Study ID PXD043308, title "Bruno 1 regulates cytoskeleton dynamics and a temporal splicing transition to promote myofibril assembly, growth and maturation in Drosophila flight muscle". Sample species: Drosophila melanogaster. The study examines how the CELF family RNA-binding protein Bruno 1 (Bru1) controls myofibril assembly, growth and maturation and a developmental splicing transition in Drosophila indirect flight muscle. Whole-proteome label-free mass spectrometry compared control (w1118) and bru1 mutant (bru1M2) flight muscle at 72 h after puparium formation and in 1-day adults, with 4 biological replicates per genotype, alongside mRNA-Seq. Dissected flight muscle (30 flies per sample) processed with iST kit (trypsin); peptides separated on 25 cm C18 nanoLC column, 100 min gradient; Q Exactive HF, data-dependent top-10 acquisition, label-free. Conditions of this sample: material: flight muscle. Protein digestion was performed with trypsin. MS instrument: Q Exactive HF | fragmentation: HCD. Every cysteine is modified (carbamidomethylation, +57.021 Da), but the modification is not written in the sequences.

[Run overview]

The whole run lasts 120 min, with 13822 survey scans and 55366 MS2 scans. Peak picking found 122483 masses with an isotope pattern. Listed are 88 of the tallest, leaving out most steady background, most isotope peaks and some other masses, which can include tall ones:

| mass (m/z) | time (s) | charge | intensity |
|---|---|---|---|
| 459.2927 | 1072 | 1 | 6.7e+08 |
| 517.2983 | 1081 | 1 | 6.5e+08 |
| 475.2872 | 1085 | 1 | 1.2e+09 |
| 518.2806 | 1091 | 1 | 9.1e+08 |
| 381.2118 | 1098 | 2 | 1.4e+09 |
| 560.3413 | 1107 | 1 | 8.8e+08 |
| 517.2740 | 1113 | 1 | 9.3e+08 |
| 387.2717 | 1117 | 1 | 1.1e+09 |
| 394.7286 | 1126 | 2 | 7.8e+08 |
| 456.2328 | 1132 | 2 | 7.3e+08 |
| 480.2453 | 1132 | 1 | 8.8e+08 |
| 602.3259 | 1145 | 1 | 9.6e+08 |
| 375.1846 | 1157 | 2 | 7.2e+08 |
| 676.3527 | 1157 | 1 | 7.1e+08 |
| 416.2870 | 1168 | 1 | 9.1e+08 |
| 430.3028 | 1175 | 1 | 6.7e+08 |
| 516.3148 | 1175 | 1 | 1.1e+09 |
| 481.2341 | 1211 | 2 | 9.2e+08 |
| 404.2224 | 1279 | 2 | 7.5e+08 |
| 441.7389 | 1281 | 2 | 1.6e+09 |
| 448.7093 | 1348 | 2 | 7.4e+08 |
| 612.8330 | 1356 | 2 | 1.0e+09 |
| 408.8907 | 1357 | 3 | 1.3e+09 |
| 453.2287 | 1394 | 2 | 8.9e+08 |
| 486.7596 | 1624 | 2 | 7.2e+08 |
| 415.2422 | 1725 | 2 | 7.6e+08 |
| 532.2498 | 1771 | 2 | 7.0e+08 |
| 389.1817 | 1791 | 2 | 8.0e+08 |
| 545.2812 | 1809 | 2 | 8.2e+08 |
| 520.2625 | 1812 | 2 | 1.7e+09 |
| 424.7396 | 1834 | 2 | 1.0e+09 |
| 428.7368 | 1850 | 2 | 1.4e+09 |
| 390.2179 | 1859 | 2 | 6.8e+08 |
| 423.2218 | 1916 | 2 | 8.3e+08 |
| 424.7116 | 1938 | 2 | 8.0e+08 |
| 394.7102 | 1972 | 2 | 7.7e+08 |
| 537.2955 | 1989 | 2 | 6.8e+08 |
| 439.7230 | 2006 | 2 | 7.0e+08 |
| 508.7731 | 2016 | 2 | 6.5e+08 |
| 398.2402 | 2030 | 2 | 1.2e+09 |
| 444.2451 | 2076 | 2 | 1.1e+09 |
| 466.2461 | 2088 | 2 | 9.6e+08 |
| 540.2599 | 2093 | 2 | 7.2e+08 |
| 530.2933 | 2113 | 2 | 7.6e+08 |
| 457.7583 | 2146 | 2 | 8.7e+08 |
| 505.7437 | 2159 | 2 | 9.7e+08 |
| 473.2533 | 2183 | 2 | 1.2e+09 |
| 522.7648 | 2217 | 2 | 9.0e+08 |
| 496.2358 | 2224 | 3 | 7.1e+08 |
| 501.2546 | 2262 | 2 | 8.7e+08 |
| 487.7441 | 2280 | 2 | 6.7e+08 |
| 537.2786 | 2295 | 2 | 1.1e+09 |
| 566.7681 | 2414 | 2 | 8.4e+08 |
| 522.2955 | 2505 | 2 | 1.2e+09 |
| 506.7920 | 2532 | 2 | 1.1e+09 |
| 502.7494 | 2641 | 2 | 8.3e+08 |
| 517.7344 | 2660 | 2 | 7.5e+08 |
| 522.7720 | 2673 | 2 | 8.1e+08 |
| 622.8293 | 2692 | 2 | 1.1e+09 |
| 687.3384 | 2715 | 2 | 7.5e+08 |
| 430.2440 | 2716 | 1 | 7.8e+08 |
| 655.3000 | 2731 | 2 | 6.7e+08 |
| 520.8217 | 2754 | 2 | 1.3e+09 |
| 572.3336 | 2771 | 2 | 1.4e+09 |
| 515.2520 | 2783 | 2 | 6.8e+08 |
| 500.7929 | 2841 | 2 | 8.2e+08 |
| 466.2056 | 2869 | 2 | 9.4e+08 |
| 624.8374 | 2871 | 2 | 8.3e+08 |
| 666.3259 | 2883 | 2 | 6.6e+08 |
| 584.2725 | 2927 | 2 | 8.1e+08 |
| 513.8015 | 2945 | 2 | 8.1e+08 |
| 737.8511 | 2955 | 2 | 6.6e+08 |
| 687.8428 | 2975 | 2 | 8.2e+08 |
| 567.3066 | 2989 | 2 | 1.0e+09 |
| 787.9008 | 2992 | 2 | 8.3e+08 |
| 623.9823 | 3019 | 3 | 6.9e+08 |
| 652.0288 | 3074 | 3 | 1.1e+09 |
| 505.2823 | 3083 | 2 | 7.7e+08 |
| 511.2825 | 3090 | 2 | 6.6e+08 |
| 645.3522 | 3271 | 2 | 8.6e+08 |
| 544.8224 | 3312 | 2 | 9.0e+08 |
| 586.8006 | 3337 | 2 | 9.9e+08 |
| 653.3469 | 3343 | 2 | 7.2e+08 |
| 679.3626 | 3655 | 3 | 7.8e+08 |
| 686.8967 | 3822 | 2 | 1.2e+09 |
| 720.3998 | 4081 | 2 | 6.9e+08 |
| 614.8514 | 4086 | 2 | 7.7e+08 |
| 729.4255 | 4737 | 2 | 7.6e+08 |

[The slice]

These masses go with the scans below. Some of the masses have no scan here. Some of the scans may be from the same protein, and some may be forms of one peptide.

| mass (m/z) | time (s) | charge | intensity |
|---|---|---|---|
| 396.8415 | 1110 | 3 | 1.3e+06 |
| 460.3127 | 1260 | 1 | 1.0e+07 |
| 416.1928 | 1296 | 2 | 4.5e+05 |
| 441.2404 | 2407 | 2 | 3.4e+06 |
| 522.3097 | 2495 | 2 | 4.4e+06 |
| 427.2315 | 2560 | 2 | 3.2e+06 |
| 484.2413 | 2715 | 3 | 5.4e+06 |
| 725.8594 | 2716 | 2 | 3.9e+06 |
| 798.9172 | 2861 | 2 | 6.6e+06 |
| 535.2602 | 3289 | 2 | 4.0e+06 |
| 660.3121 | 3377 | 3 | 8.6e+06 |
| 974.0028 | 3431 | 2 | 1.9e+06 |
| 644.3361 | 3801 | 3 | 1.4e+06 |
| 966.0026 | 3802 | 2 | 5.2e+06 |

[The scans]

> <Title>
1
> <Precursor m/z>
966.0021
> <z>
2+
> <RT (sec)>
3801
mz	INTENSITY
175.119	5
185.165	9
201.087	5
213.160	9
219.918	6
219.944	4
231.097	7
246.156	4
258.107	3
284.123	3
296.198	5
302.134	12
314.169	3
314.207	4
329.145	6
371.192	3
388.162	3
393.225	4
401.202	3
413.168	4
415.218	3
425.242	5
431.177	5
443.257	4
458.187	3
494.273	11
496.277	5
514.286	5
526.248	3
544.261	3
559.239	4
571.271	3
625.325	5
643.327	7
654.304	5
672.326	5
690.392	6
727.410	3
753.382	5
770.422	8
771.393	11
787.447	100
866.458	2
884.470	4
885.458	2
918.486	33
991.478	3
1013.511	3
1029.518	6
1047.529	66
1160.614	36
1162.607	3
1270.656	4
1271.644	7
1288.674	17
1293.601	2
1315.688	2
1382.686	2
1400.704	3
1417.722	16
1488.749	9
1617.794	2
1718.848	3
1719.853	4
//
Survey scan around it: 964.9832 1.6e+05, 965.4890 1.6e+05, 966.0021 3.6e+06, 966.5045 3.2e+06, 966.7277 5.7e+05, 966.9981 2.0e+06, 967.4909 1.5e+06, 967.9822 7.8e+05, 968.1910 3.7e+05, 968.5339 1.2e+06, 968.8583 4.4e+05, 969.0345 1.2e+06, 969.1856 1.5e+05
Putative peptide: LVTEAEQIEMPPVTFAR (99%)
Fragment assignments: 175.12 -> y_1; 185.17 -> a_2; 201.09 -> internal-EA; 213.16 -> b_2; 231.10 -> internal-TE; 246.16 -> y_2; 258.11 -> internal-EQ; 284.12 -> internal-TEA-H2O; 296.20 -> b_3-H2O; 302.13 -> internal-TEA; 314.21 -> b_3; 329.15 -> internal-AEQ; 371.19 -> internal-EQI; 393.23 -> y_3; 401.20 -> internal-VTEA; 425.24 -> b_4-H2O; 431.18 -> internal-TEAE; 458.19 -> internal-EAEQ; 494.27 -> y_4; 496.28 -> b_5-H2O; 514.29 -> b_5; 625.33 -> b_6-H2O; 643.33 -> b_6; 690.39 -> y_6; 753.38 -> b_7-H2O; 770.42 -> y_7-NH3; 771.39 -> b_7; 787.45 -> y_7; 866.46 -> b_8-H2O; 884.47 -> b_8; 918.49 -> y_8; 1013.51 -> b_9; 1029.52 -> y_9-H2O; 1047.53 -> y_9; 1160.61 -> y_10; 1270.66 -> y_11-H2O; 1271.64 -> y_11-NH3; 1288.67 -> y_11; 1417.72 -> y_12; 1488.75 -> y_13; 1617.79 -> y_14; 1718.85 -> y_15; 1719.85 -> y_15 isotope

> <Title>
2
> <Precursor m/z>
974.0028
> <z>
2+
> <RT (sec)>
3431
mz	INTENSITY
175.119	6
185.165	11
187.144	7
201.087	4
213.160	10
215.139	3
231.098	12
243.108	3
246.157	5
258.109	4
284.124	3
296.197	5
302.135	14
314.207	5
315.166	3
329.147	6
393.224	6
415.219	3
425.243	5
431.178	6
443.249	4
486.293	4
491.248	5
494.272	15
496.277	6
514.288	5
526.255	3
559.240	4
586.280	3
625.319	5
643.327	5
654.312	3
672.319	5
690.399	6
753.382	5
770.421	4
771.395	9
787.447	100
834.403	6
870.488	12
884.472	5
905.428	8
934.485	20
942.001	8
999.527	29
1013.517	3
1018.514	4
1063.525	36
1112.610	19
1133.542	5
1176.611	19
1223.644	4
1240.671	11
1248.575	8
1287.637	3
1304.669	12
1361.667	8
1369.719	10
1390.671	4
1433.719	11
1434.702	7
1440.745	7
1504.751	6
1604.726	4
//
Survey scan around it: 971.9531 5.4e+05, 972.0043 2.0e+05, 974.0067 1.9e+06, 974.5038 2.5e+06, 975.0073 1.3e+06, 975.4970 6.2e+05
Against scan 1, the neutral mass is about 16.00 Da heavier. Recurring here: scan 1's b_8, b_9, y_1, y_2, y_3, y_4, y_6 and y_7. Moved by the same mass: scan 1's y_8 to 934.49, y_9 to 1063.53, y_10 to 1176.61, y_11 to 1304.67, y_12 to 1433.72.
Putative peptide: LVTEAEQIEM(ox)PPVTFAR (99%)
Fragment assignments: 175.12 -> y_1; 185.17 -> a_2; 201.09 -> internal-EA; 213.16 -> b_2; 231.10 -> internal-TE; 246.16 -> y_2; 258.11 -> internal-EQ; 284.12 -> internal-TEA-H2O; 296.20 -> b_3-H2O; 302.14 -> internal-TEA; 314.21 -> b_3; 329.15 -> internal-AEQ; 393.22 -> y_3; 425.24 -> b_4-H2O; 431.18 -> internal-TEAE; 443.25 -> b_4; 486.29 -> a_5; 494.27 -> y_4; 496.28 -> b_5-H2O; 514.29 -> b_5; 625.32 -> b_6-H2O; 643.33 -> b_6; 690.40 -> y_6; 753.38 -> b_7-H2O; 770.42 -> y_7-NH3; 771.40 -> b_7; 787.45 -> y_7; 870.49 -> y_8-CH4SO; 884.47 -> b_8; 934.49 -> y_8; 942.00 -> prec-CH4SO 2+; 999.53 -> y_9-CH4SO; 1013.52 -> b_9; 1063.53 -> y_9; 1112.61 -> y_10-CH4SO; 1176.61 -> y_10; 1240.67 -> y_11-CH4SO; 1287.64 -> y_11-NH3; 1304.67 -> y_11; 1369.72 -> y_12-CH4SO; 1433.72 -> y_12; 1440.75 -> y_13-CH4SO; 1504.75 -> y_13

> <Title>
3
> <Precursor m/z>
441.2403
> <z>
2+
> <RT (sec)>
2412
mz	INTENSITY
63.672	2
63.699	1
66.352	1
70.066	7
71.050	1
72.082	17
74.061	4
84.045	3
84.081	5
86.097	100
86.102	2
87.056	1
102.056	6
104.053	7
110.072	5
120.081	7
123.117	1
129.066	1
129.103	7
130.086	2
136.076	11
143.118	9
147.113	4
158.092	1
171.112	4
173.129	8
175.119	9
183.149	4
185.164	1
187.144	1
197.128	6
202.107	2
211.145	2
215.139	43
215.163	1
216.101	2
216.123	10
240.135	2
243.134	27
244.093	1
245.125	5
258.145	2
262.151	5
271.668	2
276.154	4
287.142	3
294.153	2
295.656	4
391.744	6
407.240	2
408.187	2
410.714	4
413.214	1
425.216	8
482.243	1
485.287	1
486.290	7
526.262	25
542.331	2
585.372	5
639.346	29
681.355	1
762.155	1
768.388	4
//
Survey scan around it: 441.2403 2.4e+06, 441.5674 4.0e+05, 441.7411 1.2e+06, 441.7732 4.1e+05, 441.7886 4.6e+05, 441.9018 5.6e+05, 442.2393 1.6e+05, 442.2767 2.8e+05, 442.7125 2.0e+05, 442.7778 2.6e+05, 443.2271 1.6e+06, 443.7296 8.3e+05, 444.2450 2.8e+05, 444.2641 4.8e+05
Putative peptide: LEITYSR (99%)
Fragment assignments: 74.06 -> Imm-T; 84.05 -> Imm-E-H2O; 86.10 -> Imm-L/I; 102.06 -> Imm-E; 136.08 -> Imm-Y; 158.09 -> y_1-NH3; 175.12 -> y_1; 215.14 -> a_2; 243.13 -> b_2; 245.13 -> y_2-NH3; 262.15 -> y_2; 408.19 -> y_3-NH3; 425.22 -> y_3; 526.26 -> y_4; 639.35 -> y_5; 768.39 -> y_6

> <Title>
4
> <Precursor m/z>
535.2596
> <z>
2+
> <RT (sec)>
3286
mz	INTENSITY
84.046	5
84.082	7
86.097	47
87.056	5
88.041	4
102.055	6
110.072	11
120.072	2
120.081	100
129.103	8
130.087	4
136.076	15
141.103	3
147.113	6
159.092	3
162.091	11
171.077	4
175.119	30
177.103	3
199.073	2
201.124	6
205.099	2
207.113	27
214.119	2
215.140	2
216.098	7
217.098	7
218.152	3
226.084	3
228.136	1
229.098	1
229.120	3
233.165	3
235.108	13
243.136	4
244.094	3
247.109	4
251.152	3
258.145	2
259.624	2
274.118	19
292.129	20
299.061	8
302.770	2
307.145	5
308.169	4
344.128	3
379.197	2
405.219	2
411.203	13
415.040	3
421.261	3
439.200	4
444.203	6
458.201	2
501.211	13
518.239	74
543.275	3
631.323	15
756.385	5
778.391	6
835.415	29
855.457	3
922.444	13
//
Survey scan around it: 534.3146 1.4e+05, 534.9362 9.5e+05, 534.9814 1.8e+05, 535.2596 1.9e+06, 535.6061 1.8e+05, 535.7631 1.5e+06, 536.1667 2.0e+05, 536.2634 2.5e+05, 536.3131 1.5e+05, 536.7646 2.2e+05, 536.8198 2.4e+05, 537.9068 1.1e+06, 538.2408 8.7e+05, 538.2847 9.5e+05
Putative peptide: FSGFIPMDR (99%)
Fragment assignments: 86.10 -> Imm-L/I; 88.04 -> Imm-D; 120.08 -> Imm-F; 175.12 -> y_1; 177.10 -> internal-GF-CO; 205.10 -> internal-GF; 207.11 -> a_2; 217.10 -> b_2-H2O; 229.10 -> internal-PM; 235.11 -> b_2; 259.62 -> y_4 2+; 274.12 -> b_3-H2O; 292.13 -> b_3; 344.13 -> internal-PMD; 411.20 -> a_4; 439.20 -> b_4; 501.21 -> y_4-NH3; 518.24 -> y_4; 631.32 -> y_5; 778.39 -> y_6; 835.42 -> y_7; 922.44 -> y_8

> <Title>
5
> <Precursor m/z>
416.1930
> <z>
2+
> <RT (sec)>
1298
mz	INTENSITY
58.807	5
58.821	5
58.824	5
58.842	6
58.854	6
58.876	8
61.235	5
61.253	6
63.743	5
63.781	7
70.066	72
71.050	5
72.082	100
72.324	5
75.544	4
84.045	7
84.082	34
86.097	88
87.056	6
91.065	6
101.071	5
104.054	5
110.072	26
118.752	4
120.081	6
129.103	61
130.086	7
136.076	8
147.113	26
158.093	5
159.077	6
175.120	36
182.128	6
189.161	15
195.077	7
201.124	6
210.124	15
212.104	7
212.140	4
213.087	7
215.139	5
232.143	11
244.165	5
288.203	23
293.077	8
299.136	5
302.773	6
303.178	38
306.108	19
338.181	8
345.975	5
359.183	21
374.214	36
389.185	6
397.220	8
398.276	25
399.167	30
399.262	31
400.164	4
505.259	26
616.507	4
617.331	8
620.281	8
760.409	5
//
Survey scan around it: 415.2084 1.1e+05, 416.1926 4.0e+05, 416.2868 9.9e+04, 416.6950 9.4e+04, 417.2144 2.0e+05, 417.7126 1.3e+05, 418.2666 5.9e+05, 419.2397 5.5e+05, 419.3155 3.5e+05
Putative peptide: NPDMAAGR (99%)
Fragment assignments: 70.07 -> Imm-P; 87.06 -> a_1; 104.05 -> Imm-M; 158.09 -> y_1-NH3; 175.12 -> y_1; 195.08 -> b_2-NH3; 212.10 -> b_2; 232.14 -> y_2; 299.14 -> a_3; 303.18 -> y_3; 374.21 -> y_4; 505.26 -> y_5; 620.28 -> y_6

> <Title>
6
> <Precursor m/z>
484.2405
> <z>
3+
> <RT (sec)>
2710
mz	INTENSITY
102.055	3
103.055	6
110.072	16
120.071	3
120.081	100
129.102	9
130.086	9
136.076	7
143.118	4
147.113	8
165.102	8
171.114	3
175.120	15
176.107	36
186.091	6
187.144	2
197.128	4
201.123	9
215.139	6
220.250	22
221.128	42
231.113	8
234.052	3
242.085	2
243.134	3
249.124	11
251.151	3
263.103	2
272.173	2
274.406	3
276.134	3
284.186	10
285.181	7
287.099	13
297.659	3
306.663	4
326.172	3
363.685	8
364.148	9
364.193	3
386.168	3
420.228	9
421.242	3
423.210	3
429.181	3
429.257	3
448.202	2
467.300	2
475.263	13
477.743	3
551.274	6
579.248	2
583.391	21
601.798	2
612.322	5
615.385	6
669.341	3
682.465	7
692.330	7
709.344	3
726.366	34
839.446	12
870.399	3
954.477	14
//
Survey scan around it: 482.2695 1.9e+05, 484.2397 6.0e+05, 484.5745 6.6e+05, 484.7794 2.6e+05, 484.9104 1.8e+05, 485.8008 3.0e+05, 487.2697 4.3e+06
Putative peptide: FTTFDLGGHTQAR (99%)
Fragment assignments: 110.07 -> Imm-H; 120.08 -> Imm-F; 143.12 -> internal-LG-CO; 171.11 -> internal-LG; 175.12 -> y_1; 221.13 -> a_2; 231.11 -> b_2-H2O; 249.12 -> b_2; 263.10 -> internal-FD; 297.66 -> y_5-H2O 2+; 306.66 -> y_5 2+; 326.17 -> y_6-H2O 2+; 363.69 -> y_7 2+; 364.15 -> internal-TFD; 420.23 -> y_8 2+; 475.26 -> y_4; 477.74 -> y_9 2+; 551.27 -> y_10 2+; 601.80 -> y_11 2+; 612.32 -> y_5; 669.34 -> y_6; 709.34 -> y_7-NH3; 726.37 -> y_7; 839.45 -> y_8; 954.48 -> y_9

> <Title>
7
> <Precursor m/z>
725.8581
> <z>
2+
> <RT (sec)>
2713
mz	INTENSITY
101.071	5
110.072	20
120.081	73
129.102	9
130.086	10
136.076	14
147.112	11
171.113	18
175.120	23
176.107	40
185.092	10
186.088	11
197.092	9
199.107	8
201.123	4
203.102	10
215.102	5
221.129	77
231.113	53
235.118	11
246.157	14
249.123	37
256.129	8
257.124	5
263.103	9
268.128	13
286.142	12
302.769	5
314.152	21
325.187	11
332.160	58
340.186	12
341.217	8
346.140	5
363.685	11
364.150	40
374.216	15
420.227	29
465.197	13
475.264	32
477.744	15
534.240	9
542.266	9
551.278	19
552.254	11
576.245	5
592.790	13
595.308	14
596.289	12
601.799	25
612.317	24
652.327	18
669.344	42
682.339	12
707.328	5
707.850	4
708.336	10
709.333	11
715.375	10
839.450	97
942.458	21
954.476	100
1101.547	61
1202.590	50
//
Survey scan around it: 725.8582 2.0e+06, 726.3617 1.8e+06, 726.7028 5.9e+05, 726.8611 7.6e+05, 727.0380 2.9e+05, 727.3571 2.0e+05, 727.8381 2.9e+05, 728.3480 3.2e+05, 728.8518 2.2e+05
The same neutral mass as scan 6, in a different charge state and at about the same time. Shared peaks include that scan's y_6, y_7 2+, y_8, y_8 2+, y_9, y_9 2+, y_10 2+ and y_11 2+.
Putative peptide: FTTFDLGGHTQAR (99%)
Fragment assignments: 101.07 -> Imm-Q; 110.07 -> Imm-H; 120.08 -> Imm-F; 171.11 -> internal-LG; 175.12 -> y_1; 185.09 -> internal-TT-H2O; 203.10 -> internal-TT; 221.13 -> a_2; 231.11 -> b_2-H2O; 246.16 -> y_2; 249.12 -> b_2; 263.10 -> internal-FD; 286.14 -> internal-DLG; 332.16 -> b_3-H2O; 346.14 -> internal-TFD-H2O; 363.69 -> y_7 2+; 364.15 -> internal-TFD; 374.22 -> y_3; 420.23 -> y_8 2+; 465.20 -> internal-TTFD; 475.26 -> y_4; 477.74 -> y_9 2+; 542.27 -> y_10-H2O 2+; 551.28 -> y_10 2+; 592.79 -> y_11-H2O 2+; 601.80 -> y_11 2+; 612.32 -> y_5; 652.33 -> y_12 2+; 669.34 -> y_6; 709.33 -> y_7-NH3; 839.45 -> y_8; 954.48 -> y_9; 1101.55 -> y_10; 1202.59 -> y_11

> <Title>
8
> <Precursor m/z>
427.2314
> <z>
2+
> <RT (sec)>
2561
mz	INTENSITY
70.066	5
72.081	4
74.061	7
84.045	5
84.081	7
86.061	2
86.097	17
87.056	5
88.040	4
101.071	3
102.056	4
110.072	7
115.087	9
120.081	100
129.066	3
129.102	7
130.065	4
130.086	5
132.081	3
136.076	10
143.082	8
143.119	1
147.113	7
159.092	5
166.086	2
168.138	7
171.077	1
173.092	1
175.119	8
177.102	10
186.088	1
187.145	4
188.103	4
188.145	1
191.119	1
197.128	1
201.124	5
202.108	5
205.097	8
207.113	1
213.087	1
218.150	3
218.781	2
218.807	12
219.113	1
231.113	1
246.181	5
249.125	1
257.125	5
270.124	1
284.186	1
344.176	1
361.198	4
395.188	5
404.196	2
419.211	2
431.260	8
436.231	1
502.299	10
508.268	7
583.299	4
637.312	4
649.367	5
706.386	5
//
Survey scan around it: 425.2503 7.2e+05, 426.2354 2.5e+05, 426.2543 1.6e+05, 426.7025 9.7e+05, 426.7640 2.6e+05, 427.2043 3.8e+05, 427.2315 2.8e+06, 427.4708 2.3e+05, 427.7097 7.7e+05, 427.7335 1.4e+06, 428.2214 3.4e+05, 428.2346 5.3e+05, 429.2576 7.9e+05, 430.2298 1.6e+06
Putative peptide: FNAAGFVK (50%); alternatively other (50%)
Fragment assignments: 72.08 -> Imm-V; 84.08 -> Imm-K-NH3; 87.06 -> Imm-N; 120.08 -> Imm-F; 129.10 -> y_1-H2O; 130.09 -> y_1-NH3; 147.11 -> y_1; 246.18 -> y_2; 257.13 -> internal-NAA; 404.20 -> b_4; 706.39 -> y_7

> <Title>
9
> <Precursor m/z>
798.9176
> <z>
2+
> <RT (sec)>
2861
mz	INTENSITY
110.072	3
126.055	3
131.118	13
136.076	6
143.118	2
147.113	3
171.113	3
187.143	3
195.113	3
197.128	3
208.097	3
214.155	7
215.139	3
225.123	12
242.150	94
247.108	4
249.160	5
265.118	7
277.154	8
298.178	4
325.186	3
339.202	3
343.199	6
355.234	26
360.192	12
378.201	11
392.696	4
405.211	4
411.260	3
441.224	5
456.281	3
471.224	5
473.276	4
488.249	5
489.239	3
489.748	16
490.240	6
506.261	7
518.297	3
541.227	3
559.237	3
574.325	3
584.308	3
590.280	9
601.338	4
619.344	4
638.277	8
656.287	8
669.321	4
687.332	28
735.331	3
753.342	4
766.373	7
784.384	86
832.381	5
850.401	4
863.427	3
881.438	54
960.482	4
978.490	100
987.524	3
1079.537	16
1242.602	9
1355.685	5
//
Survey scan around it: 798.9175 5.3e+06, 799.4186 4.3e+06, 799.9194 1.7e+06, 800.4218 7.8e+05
Putative peptide: LQIYTPPPPPSGSDK (99%)
Fragment assignments: 136.08 -> Imm-Y; 147.11 -> y_1; 195.11 -> internal-PP; 214.16 -> a_2; 225.12 -> b_2-NH3; 242.15 -> b_2; 247.11 -> internal-YT-H2O; 249.16 -> internal-IY-CO; 265.12 -> internal-YT; 277.15 -> internal-IY; 355.23 -> b_3; 360.19 -> internal-IYT-H2O; 378.20 -> internal-IYT; 392.70 -> y_8 2+; 405.21 -> internal-QIY; 441.22 -> y_9 2+; 489.75 -> y_10 2+; 506.26 -> internal-QIYT; 518.30 -> b_4; 541.23 -> internal-PPSGSD; 590.28 -> y_6; 601.34 -> b_5-H2O; 619.34 -> b_5; 669.32 -> y_7-H2O; 687.33 -> y_7; 766.37 -> y_8-H2O; 784.38 -> y_8; 863.43 -> y_9-H2O; 881.44 -> y_9; 960.48 -> y_10-H2O; 978.49 -> y_10; 1079.54 -> y_11; 1242.60 -> y_12; 1355.69 -> y_13

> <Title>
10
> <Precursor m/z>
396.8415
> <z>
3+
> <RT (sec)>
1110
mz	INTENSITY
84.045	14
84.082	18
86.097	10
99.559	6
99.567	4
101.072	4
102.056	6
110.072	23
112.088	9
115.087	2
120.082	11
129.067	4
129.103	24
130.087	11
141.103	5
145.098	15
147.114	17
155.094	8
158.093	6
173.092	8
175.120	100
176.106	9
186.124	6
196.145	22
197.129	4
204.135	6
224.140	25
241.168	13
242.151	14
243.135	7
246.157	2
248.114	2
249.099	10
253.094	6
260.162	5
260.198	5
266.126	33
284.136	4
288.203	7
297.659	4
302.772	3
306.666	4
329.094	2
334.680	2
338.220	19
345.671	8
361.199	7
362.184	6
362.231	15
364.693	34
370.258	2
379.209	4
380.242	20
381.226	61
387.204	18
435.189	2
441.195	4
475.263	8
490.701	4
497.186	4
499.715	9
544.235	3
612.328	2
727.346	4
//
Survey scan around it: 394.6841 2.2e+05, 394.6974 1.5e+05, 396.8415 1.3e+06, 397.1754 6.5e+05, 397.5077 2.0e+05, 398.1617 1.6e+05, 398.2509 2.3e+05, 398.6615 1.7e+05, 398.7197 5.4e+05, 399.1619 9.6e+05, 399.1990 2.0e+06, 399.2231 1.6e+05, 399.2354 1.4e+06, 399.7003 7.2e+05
Putative peptide: TAECDHTQAR (99%)
Fragment assignments: 84.05 -> Imm-E-H2O; 101.07 -> Imm-Q; 102.06 -> Imm-E; 110.07 -> Imm-H; 112.09 -> Imm-R-NH3; 145.10 -> a_2; 158.09 -> y_1-NH3; 173.09 -> b_2; 175.12 -> y_1; 246.16 -> y_2; 297.66 -> y_5-H2O 2+; 306.67 -> y_5 2+; 435.19 -> y_7-H2O 2+; 475.26 -> y_4; 499.72 -> y_8-H2O 2+; 544.24 -> y_9 2+; 612.33 -> y_5; 727.35 -> y_6

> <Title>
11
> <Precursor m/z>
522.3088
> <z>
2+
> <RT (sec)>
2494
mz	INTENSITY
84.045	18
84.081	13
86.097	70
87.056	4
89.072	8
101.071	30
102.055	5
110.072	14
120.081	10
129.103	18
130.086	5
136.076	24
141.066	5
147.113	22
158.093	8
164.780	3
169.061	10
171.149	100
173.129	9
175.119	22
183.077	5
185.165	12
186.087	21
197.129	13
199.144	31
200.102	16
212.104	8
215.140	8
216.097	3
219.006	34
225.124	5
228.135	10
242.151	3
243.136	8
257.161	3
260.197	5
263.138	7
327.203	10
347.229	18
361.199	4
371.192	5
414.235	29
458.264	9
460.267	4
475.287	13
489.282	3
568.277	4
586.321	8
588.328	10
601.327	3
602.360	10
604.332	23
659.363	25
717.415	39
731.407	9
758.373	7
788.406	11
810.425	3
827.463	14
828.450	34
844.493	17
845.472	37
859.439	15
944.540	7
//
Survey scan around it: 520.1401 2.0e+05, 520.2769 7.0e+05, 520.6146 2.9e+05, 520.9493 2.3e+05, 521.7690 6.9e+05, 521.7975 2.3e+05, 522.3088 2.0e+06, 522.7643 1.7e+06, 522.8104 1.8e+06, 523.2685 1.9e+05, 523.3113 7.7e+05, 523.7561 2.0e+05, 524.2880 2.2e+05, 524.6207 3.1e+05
Putative peptide: VVQLEQSLK (99%)
Fragment assignments: 84.05 -> Imm-E-H2O; 84.08 -> Imm-K-NH3; 86.10 -> Imm-L/I; 101.07 -> Imm-Q; 102.06 -> Imm-E; 129.10 -> y_1-H2O; 130.09 -> y_1-NH3; 147.11 -> y_1; 171.15 -> a_2; 199.14 -> b_2; 215.14 -> internal-LE-CO; 216.10 -> internal-QS; 225.12 -> internal-LE-H2O; 228.14 -> internal-VQ; 242.15 -> internal-QL; 243.14 -> internal-LE; 260.20 -> y_2; 327.20 -> b_3; 347.23 -> y_3; 371.19 -> internal-QLE; 414.24 -> y_7-H2O 2+; 458.26 -> y_4-NH3; 475.29 -> y_4; 586.32 -> y_5-H2O; 604.33 -> y_5; 717.42 -> y_6; 827.46 -> y_7-H2O; 828.45 -> y_7-NH3; 845.47 -> y_7; 944.54 -> y_8
Probable co-eluting peptide: ANAEAQVWR, charge 2, m/z 522.76; its peaks: 175.12 -> y_1; 186.09 -> b_2; 361.20 -> y_2; 460.27 -> y_3; 588.33 -> y_4; 659.36 -> y_5; 788.41 -> y_6; 859.44 -> y_7

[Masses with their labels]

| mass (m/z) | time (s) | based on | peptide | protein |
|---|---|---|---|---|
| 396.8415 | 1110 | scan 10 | TAECDHTQAR | FI14705p (F3YDD3) |
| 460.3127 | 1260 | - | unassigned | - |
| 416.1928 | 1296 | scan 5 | NPDMAAGR | eIF2beta |
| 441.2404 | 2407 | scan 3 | LEITYSR | Large ribosomal subunit protein mL62 (C0MKK6) |
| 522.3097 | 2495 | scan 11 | VVQLEQSLK | FI14705p (F3YDD3) |
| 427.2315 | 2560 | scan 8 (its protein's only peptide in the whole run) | FNAAGFVK (uncertain) | Cap-H2, if the peptide is right (rests on one peptide) |
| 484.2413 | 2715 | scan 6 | FTTFDLGGHTQAR | Sar1 |
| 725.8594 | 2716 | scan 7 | FTTFDLGGHTQAR | Sar1 |
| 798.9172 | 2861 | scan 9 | LQIYTPPPPPSGSDK | Large ribosomal subunit protein mL62 (C0MKK6) |
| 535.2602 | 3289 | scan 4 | FSGFIPMDR | Large ribosomal subunit protein mL62 (C0MKK6) |
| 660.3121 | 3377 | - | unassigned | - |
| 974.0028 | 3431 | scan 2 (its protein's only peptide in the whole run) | LVTEAEQIEM(ox)PPVTFAR | GEO09602p1 (Q9VDL5) (rests on one peptide) |
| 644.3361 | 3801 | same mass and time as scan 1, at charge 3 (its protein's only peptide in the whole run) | LVTEAEQIEMPPVTFAR | GEO09602p1 (Q9VDL5) (rests on one peptide) |
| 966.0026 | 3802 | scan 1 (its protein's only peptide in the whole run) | LVTEAEQIEMPPVTFAR | GEO09602p1 (Q9VDL5) (rests on one peptide) |

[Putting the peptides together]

- Scans 3, 4 and 9: 3 peptides of Large ribosomal subunit protein mL62 (CG6094, C0MKK6). These scans cover residues 46-76 of its 203 residues.
- Scans 10 and 11: 2 peptides of FI14705p (CG5376-RA, F3YDD3). These scans cover residues 103-111 and 178-187 of its 253 residues.